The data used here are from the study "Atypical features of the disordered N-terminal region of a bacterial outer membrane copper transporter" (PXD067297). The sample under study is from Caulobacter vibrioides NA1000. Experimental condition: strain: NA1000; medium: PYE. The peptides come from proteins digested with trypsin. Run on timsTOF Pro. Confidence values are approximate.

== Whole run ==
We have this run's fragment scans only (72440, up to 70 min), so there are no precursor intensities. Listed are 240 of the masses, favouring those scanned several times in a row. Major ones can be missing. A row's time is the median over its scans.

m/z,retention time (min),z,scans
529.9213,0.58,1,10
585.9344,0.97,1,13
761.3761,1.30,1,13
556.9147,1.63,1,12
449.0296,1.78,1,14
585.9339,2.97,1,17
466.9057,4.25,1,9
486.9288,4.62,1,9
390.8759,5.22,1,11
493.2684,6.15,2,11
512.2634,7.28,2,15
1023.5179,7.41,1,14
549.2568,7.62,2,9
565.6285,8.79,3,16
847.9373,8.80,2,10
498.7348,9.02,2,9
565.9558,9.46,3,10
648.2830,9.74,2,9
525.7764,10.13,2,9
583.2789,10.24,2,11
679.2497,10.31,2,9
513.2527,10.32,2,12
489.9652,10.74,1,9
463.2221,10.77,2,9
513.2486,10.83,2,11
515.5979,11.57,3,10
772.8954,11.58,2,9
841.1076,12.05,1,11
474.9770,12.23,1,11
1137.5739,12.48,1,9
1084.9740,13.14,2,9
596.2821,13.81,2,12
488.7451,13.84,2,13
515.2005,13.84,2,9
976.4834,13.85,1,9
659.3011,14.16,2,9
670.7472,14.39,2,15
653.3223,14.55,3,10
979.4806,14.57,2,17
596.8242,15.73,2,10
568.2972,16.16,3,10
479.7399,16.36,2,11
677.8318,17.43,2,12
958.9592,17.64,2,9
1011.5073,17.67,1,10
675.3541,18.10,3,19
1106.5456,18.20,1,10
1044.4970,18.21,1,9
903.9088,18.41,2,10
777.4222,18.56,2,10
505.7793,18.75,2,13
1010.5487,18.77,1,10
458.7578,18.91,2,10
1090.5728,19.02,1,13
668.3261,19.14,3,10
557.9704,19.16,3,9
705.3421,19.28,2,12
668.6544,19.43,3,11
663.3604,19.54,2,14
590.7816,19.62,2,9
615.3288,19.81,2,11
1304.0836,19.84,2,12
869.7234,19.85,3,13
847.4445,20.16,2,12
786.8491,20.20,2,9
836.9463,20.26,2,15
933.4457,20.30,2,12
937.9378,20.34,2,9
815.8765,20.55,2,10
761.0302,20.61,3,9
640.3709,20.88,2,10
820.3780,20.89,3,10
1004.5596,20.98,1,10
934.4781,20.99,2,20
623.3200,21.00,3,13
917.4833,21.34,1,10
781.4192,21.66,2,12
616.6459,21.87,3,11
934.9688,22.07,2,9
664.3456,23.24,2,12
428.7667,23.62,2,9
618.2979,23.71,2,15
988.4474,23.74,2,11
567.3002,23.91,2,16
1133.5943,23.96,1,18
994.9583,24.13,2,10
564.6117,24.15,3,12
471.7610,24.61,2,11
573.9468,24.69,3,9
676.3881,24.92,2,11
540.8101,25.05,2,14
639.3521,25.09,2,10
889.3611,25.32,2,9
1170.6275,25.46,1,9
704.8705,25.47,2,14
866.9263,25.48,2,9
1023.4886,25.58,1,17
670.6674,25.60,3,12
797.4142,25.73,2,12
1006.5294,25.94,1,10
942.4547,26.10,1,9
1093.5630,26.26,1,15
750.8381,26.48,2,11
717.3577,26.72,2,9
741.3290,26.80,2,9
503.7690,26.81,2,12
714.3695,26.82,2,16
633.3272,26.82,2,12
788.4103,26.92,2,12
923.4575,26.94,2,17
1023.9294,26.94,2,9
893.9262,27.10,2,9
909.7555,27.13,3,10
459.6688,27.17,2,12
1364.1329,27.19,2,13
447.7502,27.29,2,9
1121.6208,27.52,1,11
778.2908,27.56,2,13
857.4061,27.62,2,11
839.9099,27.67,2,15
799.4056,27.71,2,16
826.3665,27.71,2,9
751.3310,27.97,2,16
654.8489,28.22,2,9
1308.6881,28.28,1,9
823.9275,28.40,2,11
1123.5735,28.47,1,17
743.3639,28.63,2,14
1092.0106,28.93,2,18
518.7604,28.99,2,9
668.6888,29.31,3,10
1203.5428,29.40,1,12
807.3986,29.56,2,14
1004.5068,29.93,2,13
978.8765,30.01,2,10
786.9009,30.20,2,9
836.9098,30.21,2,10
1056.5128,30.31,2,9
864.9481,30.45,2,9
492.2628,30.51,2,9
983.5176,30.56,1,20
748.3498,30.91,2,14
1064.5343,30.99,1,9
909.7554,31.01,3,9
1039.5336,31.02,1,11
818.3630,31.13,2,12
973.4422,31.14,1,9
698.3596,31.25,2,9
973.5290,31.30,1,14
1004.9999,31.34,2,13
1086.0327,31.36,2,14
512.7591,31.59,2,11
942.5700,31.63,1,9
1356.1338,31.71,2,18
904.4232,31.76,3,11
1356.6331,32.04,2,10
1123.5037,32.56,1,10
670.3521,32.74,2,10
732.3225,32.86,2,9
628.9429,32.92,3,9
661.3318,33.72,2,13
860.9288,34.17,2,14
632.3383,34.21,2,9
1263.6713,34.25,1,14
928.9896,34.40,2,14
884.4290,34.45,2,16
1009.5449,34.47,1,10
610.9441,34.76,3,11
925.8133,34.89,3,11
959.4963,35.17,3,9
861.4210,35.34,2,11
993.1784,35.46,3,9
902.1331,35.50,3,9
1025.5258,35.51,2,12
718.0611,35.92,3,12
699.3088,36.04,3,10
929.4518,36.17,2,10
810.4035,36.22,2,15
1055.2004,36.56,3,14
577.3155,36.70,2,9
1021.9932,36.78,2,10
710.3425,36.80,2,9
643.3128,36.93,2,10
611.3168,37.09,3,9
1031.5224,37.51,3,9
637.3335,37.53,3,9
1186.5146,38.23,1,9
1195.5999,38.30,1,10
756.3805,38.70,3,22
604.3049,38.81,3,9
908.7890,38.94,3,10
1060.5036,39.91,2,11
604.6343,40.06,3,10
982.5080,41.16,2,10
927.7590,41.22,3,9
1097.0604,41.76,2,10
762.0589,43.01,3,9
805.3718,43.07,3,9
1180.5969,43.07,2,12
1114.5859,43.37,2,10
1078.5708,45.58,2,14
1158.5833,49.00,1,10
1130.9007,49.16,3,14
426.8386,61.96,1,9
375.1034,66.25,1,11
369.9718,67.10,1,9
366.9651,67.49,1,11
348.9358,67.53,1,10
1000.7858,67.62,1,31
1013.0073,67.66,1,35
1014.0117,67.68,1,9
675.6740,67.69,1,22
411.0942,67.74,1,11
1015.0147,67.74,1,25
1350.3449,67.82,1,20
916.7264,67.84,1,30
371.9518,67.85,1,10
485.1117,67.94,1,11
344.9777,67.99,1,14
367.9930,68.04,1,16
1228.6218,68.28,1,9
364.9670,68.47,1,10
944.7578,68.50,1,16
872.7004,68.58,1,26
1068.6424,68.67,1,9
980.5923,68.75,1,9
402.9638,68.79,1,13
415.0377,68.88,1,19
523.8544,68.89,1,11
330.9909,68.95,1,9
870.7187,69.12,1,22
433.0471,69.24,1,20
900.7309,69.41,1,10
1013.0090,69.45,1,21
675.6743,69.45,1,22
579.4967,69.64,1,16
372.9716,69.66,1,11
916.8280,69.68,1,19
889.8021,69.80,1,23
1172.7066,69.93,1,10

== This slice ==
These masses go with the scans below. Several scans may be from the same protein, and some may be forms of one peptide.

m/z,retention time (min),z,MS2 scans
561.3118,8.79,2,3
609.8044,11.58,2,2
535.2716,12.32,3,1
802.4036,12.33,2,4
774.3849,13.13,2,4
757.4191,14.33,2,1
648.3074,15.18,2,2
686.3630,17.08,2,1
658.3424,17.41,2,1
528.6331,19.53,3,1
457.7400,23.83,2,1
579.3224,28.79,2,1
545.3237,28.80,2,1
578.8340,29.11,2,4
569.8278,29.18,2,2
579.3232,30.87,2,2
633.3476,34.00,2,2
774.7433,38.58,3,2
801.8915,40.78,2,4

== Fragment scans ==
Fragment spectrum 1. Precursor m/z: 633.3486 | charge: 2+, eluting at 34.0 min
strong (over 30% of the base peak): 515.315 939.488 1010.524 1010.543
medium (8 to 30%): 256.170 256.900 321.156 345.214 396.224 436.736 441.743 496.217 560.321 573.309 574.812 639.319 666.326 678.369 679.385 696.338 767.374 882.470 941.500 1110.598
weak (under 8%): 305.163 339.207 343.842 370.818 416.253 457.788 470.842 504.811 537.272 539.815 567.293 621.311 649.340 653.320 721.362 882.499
Interpreted peaks: 345.214 y3 +TPK, 515.315 y5 +GI, 678.369 y6 +Y, 882.470 y8 +GF, 441.743 y8^2, 939.488 y9 +G, 1010.524 y10 +A, 256.170 b3 +GVV
Assignment: GVVAGGFYGITPK
Probability: 0.99
Source protein: Ferrichrome-iron receptor (CCNA_01856, A0A0H3C999)

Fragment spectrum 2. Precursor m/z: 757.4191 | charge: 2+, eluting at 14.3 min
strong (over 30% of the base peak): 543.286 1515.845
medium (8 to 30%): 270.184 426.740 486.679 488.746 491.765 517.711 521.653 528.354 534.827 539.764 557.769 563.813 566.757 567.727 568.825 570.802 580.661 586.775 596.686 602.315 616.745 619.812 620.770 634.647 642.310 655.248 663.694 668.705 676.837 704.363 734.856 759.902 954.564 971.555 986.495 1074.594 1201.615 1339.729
Interpreted peaks: 543.286 y5, 986.495 y9, 1201.615 y11 +SK, 528.354 b5, 971.555 b9, 1339.729 b13
Assignment: AKISKDNTLPVGDR
Probability: 0.90
Source protein: Ferrichrome-iron receptor (CCNA_01856, A0A0H3C999)

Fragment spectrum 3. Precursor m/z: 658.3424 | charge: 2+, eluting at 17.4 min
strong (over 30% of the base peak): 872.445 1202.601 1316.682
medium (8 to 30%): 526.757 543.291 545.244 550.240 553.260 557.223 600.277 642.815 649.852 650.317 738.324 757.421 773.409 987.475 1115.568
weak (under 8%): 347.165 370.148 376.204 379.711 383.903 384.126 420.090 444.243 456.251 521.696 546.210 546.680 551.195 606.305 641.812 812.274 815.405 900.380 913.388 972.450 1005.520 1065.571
Interpreted peaks: 347.165 y3 +GDR, 543.291 y5 +PV, 757.421 y7 +TL, 872.445 y8 +N[Deamidated], 987.475 y9 +D, 1115.568 y10 +K, 1202.601 y11 +S, 444.243 b4, 773.409 b7 +N[Deamidated]TL
Assignment: ISKDN[Deamidated]TLPVGDR
Probability: 0.99
Source protein: Ferrichrome-iron receptor (CCNA_01856, A0A0H3C999)

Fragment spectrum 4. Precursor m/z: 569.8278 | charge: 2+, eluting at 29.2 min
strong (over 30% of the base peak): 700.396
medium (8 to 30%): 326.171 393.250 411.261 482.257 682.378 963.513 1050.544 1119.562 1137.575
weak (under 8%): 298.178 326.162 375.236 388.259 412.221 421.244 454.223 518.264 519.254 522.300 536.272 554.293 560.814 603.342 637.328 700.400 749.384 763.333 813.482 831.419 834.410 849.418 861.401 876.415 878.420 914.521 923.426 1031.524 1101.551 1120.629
Interpreted peaks: 388.259 y4, 603.342 y6 +NT, 700.400 y7 +P, 813.482 y8 +L, 914.521 y9 +T, 326.171 b3 +E[Dehydrated]LT, 682.378 y7-H2O, 421.244 b4-H2O, 298.178 a3, 560.814 precursor-H2O^2
Assignment: E[Dehydrated]LTLPNTVAAK
Probability: 0.25
Other contenders: ELT[Dehydrated]LPNTVAAK, probability 0.10
Source protein: Ferrichrome-iron receptor (CCNA_01856, A0A0H3C999), if the peptide is right

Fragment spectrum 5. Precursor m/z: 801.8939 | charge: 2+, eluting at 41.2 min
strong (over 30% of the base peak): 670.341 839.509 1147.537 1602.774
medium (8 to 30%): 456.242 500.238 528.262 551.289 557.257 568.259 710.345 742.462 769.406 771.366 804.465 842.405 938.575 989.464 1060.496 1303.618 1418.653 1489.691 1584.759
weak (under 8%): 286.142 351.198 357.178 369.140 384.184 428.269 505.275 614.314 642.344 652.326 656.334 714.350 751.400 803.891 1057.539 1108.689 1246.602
Interpreted peaks: 351.198 y3 +GFK, 551.289 y5 +AE, 714.350 y6 +Y, 771.366 y7 +G, 842.405 y8 +A, 989.464 y9 +F, 1060.496 y10 +A, 1147.537 y11 +S, 1246.602 y12 +V, 1303.618 y13 +G, 652.326 y13^2, 1418.653 y14 +N[Deamidated], 1489.691 y15 +A, 357.178 b4, 456.242 b5 +V, 614.314 b7 +SA, 1602.774 precursor
Assignment: IAN[Deamidated]GVSAFAGYAEGFK
Probability: 0.98
Source protein: Ferrichrome-iron receptor (CCNA_01856, A0A0H3C999)

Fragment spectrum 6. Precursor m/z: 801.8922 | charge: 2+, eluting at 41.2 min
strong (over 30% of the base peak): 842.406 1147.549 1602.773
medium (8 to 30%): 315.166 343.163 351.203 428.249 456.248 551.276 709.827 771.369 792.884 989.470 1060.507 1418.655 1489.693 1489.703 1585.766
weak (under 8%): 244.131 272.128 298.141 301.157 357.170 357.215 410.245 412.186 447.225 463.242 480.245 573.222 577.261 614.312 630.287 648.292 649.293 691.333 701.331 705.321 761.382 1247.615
The same precursor as scan 5 and at about the same time. Shared peaks include that scan's y5, y7, y8, y9, y10, y11, y14 and y15.
Interpreted peaks: 351.203 y3 +GFK, 480.245 y4 +E, 551.276 y5 +A, 771.369 y7 +GY, 842.406 y8 +A, 989.470 y9 +F, 1060.507 y10 +A, 1147.549 y11 +S, 1418.655 y14 +N[Deamidated]GV, 709.827 y14^2, 1489.693 y15 +A, 456.248 b5, 614.312 b7 +SA, 761.382 b8 +F, 428.249 a5, 792.884 precursor-H2O^2, 1602.773 precursor, 244.131 internal GVS, 315.166 internal GVSA, 343.163 internal AN[Deamidated]GV
Assignment: IAN[Deamidated]GVSAFAGYAEGFK
Probability: 0.98
Source protein: Ferrichrome-iron receptor (CCNA_01856, A0A0H3C999)

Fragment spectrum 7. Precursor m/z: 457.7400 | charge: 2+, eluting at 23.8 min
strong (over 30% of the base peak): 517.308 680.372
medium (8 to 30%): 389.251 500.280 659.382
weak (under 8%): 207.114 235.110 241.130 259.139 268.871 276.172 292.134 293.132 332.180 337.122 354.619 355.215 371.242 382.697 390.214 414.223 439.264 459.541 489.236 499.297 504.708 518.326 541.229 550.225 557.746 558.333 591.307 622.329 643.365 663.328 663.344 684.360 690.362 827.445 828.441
Interpreted peaks: 389.251 y3 +ITR, 517.308 y4 +Q, 680.372 y5 +Y, 827.445 y6 +F, 414.223 y6^2, 235.110 b2 +SF, 259.139 y2-NH3, 371.242 y3-H2O, 499.297 y4-H2O, 500.280 y4-NH3, 663.344 y5-NH3, 332.180 y5-NH3^2, 207.114 a2
Assignment: SFYQITR
Probability: 0.98
Source protein: Ferrichrome-iron receptor (CCNA_01856, A0A0H3C999)

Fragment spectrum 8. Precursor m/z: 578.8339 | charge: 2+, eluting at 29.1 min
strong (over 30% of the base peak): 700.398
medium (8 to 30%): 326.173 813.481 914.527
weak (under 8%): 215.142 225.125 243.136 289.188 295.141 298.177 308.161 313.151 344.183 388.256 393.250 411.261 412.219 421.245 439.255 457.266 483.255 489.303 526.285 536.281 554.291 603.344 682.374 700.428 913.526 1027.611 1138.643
Interpreted peaks: 289.188 y3 +AAK, 388.256 y4 +V, 489.303 y5 +T, 603.344 y6 +N, 700.398 y7 +P, 813.481 y8 +L, 914.527 y9 +T, 1027.611 y10 +L, 243.136 b2 +EL, 344.183 b3 +T, 457.266 b4 +L, 225.125 b2-H2O, 326.173 b3-H2O, 439.255 b4-H2O, 215.142 a2, 295.141 internal PNT-H2O, 313.151 internal PNT, 412.219 internal PNTV, 483.255 internal PNTVA, 554.291 internal PNTVAA
Assignment: ELTLPNTVAAK
Probability: 0.99
Source protein: Ferrichrome-iron receptor (CCNA_01856, A0A0H3C999)

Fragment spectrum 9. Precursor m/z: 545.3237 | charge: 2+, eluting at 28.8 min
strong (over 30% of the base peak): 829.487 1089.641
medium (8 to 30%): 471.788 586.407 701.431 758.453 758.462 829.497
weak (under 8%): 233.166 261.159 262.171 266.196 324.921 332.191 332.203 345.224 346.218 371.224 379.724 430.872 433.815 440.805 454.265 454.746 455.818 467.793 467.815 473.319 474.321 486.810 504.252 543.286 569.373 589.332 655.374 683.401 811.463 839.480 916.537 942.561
Interpreted peaks: 345.224 y3 +GLR, 473.319 y4 +K, 586.407 y5 +L, 701.431 y6 +D, 758.453 y7 +G, 379.724 y7^2, 829.487 y8 +A, 942.561 y9 +L, 471.788 y9^2, 261.159 b2 +FL, 332.191 b3 +A, 504.252 b5 +GD, 569.373 y5-NH3, 811.463 y8-H2O, 233.166 a2, 1089.641 precursor
Assignment: FLAGDLKGLR
Probability: 0.99
Source protein: Ferrichrome-iron receptor (CCNA_01856, A0A0H3C999)

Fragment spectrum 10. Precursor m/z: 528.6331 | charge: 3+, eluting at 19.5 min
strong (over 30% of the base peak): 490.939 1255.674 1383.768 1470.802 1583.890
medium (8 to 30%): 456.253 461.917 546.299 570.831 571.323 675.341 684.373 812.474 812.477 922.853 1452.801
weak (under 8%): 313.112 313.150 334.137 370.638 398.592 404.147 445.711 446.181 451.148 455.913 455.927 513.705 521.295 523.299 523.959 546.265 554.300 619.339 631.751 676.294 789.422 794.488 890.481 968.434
Compared with scan 3, the neutral mass is about 268.21 Da heavier. Shifted by that mass: that scan's y9 to 1255.674 (y11 here), y10 to 1383.768 (y12 here), y11 to 1470.802 (y13 here).
Interpreted peaks: 812.474 y7, 570.831 y10^2 +NTL, 1255.674 y11 +D, 1383.768 y12 +K, 1470.802 y13 +S, 490.939 y13^3, 619.339 y11-H2O^2, 1452.801 y13-H2O, 1583.890 precursor
Assignment: ISKDNTLPVGDRLR
Probability: 0.90
Source protein: Ferrichrome-iron receptor (CCNA_01856, A0A0H3C999)

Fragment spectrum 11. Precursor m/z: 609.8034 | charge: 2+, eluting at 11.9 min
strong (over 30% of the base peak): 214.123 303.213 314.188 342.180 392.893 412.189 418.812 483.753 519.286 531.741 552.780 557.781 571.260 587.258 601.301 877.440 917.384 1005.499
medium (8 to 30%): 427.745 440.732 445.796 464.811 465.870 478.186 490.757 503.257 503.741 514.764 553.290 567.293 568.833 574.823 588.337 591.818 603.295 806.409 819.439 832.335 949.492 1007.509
Interpreted peaks: 303.213 y2 +KR, 519.286 y4 +TD, 806.409 y7 +TAD, 877.440 y8 +A, 1005.499 y10 +GA, 503.257 y10^2, 552.780 y11^2 +V, 214.123 b2 +NV, 342.180 b4 +GA, 567.293 b7-H2O, 601.301 precursor-NH3^2
Assignment: NVGAATADTDKR
Probability: 0.99
Source protein: Ferrichrome-iron receptor (CCNA_01856, A0A0H3C999)

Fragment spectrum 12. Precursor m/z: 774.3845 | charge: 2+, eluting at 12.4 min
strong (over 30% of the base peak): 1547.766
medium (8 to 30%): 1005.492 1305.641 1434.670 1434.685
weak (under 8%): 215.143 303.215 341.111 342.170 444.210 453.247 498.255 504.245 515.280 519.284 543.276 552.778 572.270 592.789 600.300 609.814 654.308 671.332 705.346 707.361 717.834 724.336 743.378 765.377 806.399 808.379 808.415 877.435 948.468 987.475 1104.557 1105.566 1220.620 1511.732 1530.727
Against scan 11, this peptide measures about 329.16 Da heavier. Shared peaks include that scan's y2, y4, y7, y8, y10 and y11^2. Shifted by that mass: scan 11's b2 to 543.276 (b5 here), b4 to 671.332 (b7 here).
Interpreted peaks: 303.215 y2 +KR, 519.284 y4 +TD, 705.346 y6 +AD, 806.399 y7 +T, 877.435 y8 +A, 948.468 y9 +A, 1005.492 y10 +G, 1104.557 y11 +V, 552.778 y11^2, 609.814 y12^2 +N, 1305.641 y13 +S, 1434.685 y14 +Q[Deamidated], 717.834 y14^2, 444.210 b4, 543.276 b5 +V, 600.300 b6 +G, 671.332 b7 +A, 987.475 y10-H2O, 654.308 b7-NH3, 515.280 a5, 765.377 precursor-H2O^2, 1547.766 precursor
Assignment: IQ[Deamidated]SNVGAATADTDKR
Probability: 0.99
Source protein: Ferrichrome-iron receptor (CCNA_01856, A0A0H3C999)

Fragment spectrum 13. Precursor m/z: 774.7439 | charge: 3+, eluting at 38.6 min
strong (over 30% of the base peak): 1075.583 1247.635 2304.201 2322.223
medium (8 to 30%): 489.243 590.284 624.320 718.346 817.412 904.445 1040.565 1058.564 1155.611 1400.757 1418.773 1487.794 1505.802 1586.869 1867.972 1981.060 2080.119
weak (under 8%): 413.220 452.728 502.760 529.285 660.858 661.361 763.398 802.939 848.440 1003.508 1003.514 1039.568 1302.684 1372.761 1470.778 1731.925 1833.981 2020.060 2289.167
Interpreted peaks: 489.243 y4, 590.284 y5 +T, 718.346 y6 +Q, 817.412 y7 +V, 904.445 y8 +S, 452.728 y8^2, 1003.514 y9 +V, 1247.635 y11 +PF, 624.320 y11^2, 848.440 y15^2, 1867.972 y17 +TA, 1981.060 y18 +I, 2080.119 y19 +V, 1040.565 y19^2, 1075.583 b10, 1418.773 b13 +PFV, 1505.802 b14 +S, 802.939 b15^2 +V, 1833.981 b17 +QT, 2020.060 b19 +GE, 1058.564 b10-NH3, 529.285 b10-H2O^2, 1155.611 b11-NH3, 1302.684 b12-NH3, 1400.757 b13-H2O, 1487.794 b14-H2O, 1586.869 b15-H2O, 2322.223 precursor
Assignment: QNVITAHPTIPFVSVQTGEQR
Probability: 0.99
Source protein: Ferrichrome-iron receptor (CCNA_01856, A0A0H3C999)

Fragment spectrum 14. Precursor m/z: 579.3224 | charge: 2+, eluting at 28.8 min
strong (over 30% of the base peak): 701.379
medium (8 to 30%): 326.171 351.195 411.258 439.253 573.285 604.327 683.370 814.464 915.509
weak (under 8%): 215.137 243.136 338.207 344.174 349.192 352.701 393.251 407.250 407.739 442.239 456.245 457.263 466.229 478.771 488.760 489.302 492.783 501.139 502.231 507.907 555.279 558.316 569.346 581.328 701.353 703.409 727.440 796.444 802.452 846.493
Compared with scan 8, the neutral mass is about 0.98 Da heavier. Shared peaks include that scan's b2, b4 and y5. Moved by the same mass: scan 8's y6 to 604.327, y7 to 701.379, y8 to 814.464, y9 to 915.509.
Interpreted peaks: 489.302 y5, 604.327 y6 +N[Deamidated], 701.379 y7 +P, 351.195 y7^2, 814.464 y8 +L, 407.739 y8^2, 915.509 y9 +T, 243.136 b2 +EL, 457.263 b4 +TL, 683.370 y7-H2O, 796.444 y8-H2O, 326.171 b3-H2O, 439.253 b4-H2O, 215.137 a2, 555.279 internal PN[Deamidated]TVAA
Assignment: ELTLPN[Deamidated]TVAAK
Probability: 0.99
Source protein: Ferrichrome-iron receptor (CCNA_01856, A0A0H3C999)

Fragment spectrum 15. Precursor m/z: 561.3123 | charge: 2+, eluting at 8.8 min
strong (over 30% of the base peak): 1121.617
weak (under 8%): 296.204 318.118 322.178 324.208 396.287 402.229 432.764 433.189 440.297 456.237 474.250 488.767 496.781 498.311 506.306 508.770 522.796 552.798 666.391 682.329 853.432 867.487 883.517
Interpreted peaks: 456.237 y4, 682.329 y6 +PE, 440.297 b4, 666.391 b6 +PE, 402.229 b7^2 +H, 474.250 b9^2 +SG, 324.208 b3-NH3, 552.798 precursor-NH3^2, 1121.617 precursor
Assignment: LRAVPEHSGR
Probability: 0.90
Source protein: Ferrichrome-iron receptor (CCNA_01856, A0A0H3C999)

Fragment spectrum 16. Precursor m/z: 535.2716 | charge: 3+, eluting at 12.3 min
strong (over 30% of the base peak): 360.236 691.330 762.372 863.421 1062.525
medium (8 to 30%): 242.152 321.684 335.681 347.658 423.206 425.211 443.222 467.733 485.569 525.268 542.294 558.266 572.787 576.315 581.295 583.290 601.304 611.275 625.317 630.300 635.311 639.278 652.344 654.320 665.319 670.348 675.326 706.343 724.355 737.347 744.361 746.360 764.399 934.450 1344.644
Interpreted peaks: 360.236 y2 +K[Carbamidomethyl]R, 576.315 y4 +TD, 691.330 y5 +D, 762.372 y6 +A, 863.421 y7 +T, 934.450 y8 +A, 467.733 y8^2, 1062.525 y10 +GA, 581.295 y11^2 +V, 242.152 b2 +IQ, 443.222 b4 +SN, 542.294 b5 +V, 670.348 b7 +GA, 744.361 y6-H2O, 423.206 y7-H2O^2, 572.787 y11-NH3^2, 1344.644 y13-H2O, 737.347 y14-NH3^2, 425.211 b4-H2O, 525.268 b5-NH3, 652.344 b7-H2O, 724.355 b8-NH3, 706.343 b14-H2O^2
Assignment: IQSNVGAATADTDK[Carbamidomethyl]R
Probability: 0.75
Source protein: Ferrichrome-iron receptor (CCNA_01856, A0A0H3C999), if the peptide is right

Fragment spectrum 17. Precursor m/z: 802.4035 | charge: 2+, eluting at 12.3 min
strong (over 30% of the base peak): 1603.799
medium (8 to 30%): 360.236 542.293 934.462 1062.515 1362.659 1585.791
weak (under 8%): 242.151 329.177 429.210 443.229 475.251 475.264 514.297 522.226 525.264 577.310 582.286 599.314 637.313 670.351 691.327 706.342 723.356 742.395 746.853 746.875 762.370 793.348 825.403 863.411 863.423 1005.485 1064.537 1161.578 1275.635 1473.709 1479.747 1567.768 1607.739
Interpreted peaks: 360.236 y2 +K[Carbamidomethyl]R, 475.264 y3 +D, 691.327 y5 +DT, 762.370 y6 +A, 863.423 y7 +T, 934.462 y8 +A, 1005.485 y9 +A, 1062.515 y10 +G, 1161.578 y11 +V, 1275.635 y12 +N, 1362.659 y13 +S, 242.151 b2 +IQ, 329.177 b3 +S, 443.229 b4 +N, 542.293 b5 +V, 599.314 b6 +G, 670.351 b7 +A, 1473.709 y14-NH3, 525.264 b5-NH3, 582.286 b6-NH3, 825.403 b9-NH3, 706.342 b14-H2O^2, 514.297 a5, 1603.799 precursor, 429.210 internal QSNV
Assignment: IQSNVGAATADTDK[Carbamidomethyl]R
Probability: 0.75
Source protein: Ferrichrome-iron receptor (CCNA_01856, A0A0H3C999), if the peptide is right

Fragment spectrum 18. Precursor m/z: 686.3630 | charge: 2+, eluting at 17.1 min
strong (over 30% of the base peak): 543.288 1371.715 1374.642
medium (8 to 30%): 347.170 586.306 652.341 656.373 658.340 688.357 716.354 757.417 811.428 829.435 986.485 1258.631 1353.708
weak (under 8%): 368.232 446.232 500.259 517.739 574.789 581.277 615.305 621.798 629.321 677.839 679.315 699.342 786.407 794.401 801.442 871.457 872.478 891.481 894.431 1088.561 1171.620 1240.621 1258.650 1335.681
Compared with scan 3, the neutral mass is about 56.04 Da heavier. The peaks in common include that scan's y3, y5 and y7. Moved by the same mass: that scan's b7 to 829.435, y10 to 1171.620, y11 to 1258.631.
Interpreted peaks: 347.170 y3 +GDR, 446.232 y4 +V, 543.288 y5 +P, 656.373 y6 +L, 757.417 y7 +T, 871.457 y8 +N, 986.485 y9 +D, 1171.620 y10 +K[Carbamidomethyl], 586.306 y10^2, 1258.631 y11 +S, 615.305 b5, 716.354 b6 +T, 829.435 b7 +L, 1240.621 y11-H2O, 368.232 b3-H2O, 699.342 b6-NH3, 811.428 b7-H2O, 688.357 a6, 801.442 a7, 677.839 precursor-NH3^2, 1371.715 precursor
Assignment: ISK[Carbamidomethyl]DNTLPVGDR
Probability: 0.90
Source protein: Ferrichrome-iron receptor (CCNA_01856, A0A0H3C999)

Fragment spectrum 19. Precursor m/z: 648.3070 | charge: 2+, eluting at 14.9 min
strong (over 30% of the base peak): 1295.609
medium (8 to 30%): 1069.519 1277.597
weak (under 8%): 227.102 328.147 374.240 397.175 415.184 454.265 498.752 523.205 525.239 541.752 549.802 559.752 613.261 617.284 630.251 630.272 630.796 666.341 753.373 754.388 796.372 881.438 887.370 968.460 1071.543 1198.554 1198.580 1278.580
Interpreted peaks: 374.240 y4, 666.341 y6 +YE, 753.373 y7 +S, 881.438 y8 +Q, 968.460 y9 +S, 1069.519 y10 +T, 1198.554 y11 +E, 227.102 b2 +PE, 328.147 b3 +T, 415.184 b4 +S, 630.272 b6 +QS, 397.175 b4-H2O, 525.239 b5-H2O, 1295.609 precursor
Assignment: PETSQSYEGGLK
Probability: 0.99
Source protein: Ferrichrome-iron receptor (CCNA_01856, A0A0H3C999)

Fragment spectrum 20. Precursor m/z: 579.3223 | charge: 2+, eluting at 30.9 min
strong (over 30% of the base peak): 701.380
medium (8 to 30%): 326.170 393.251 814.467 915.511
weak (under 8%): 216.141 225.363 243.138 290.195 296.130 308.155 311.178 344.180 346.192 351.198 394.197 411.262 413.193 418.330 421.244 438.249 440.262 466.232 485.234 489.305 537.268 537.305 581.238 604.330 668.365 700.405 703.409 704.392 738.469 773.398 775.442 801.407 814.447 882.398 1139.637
Same precursor as scan 14, but 2 min later. Shared peaks include scan 14's b2, y5, y6, y7, y7^2, y8 and y9.
Interpreted peaks: 489.305 y5, 604.330 y6 +N[Deamidated], 701.380 y7 +P, 351.198 y7^2, 814.467 y8 +L, 915.511 y9 +T, 243.138 b2 +EL, 344.180 b3 +T, 326.170 b3-H2O
Assignment: ELTLPN[Deamidated]TVAAK
Probability: 0.98
Source protein: Ferrichrome-iron receptor (CCNA_01856, A0A0H3C999)

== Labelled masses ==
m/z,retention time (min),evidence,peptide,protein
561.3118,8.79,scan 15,LRAVPEHSGR,Ferrichrome-iron receptor (A0A0H3C999)
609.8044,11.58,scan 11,NVGAATADTDKR,Ferrichrome-iron receptor (A0A0H3C999)
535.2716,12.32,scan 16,IQSNVGAATADTDK[Carbamidomethyl]R (uncertain),"Ferrichrome-iron receptor (A0A0H3C999), if the peptide is right"
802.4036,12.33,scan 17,IQSNVGAATADTDK[Carbamidomethyl]R (uncertain),"Ferrichrome-iron receptor (A0A0H3C999), if the peptide is right"
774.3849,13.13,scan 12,IQ[Deamidated]SNVGAATADTDKR,Ferrichrome-iron receptor (A0A0H3C999)
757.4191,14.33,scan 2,AKISKDNTLPVGDR,Ferrichrome-iron receptor (A0A0H3C999)
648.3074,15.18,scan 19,PETSQSYEGGLK,Ferrichrome-iron receptor (A0A0H3C999)
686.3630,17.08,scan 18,ISK[Carbamidomethyl]DNTLPVGDR,Ferrichrome-iron receptor (A0A0H3C999)
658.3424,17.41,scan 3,ISKDN[Deamidated]TLPVGDR,Ferrichrome-iron receptor (A0A0H3C999)
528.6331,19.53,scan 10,ISKDNTLPVGDRLR,Ferrichrome-iron receptor (A0A0H3C999)
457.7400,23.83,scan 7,SFYQITR,Ferrichrome-iron receptor (A0A0H3C999)
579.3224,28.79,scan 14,ELTLPN[Deamidated]TVAAK,Ferrichrome-iron receptor (A0A0H3C999)
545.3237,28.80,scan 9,FLAGDLKGLR,Ferrichrome-iron receptor (A0A0H3C999)
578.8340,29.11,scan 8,ELTLPNTVAAK,Ferrichrome-iron receptor (A0A0H3C999)
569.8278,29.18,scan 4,E[Dehydrated]LTLPNTVAAK (only a guess),"Ferrichrome-iron receptor (A0A0H3C999), if the peptide is right"
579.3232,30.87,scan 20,ELTLPN[Deamidated]TVAAK,Ferrichrome-iron receptor (A0A0H3C999)
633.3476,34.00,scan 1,GVVAGGFYGITPK,Ferrichrome-iron receptor (A0A0H3C999)
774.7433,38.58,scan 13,QNVITAHPTIPFVSVQTGEQR,Ferrichrome-iron receptor (A0A0H3C999)
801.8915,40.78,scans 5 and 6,IAN[Deamidated]GVSAFAGYAEGFK,Ferrichrome-iron receptor (A0A0H3C999)

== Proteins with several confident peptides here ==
- Scans 1, 2, 3, 5, 6, 7, 8, 9, 10, 11, 12, 13, 14, 15, 18, 19 and 20: 13 peptides of Ferrichrome-iron receptor (CCNA_01856, A0A0H3C999). These scans cover residues 481-495, 506-546, 559-586, 613-636, 643-652 and 664-674 of its 732 residues. Scans 4, 16 and 17 may belong here too.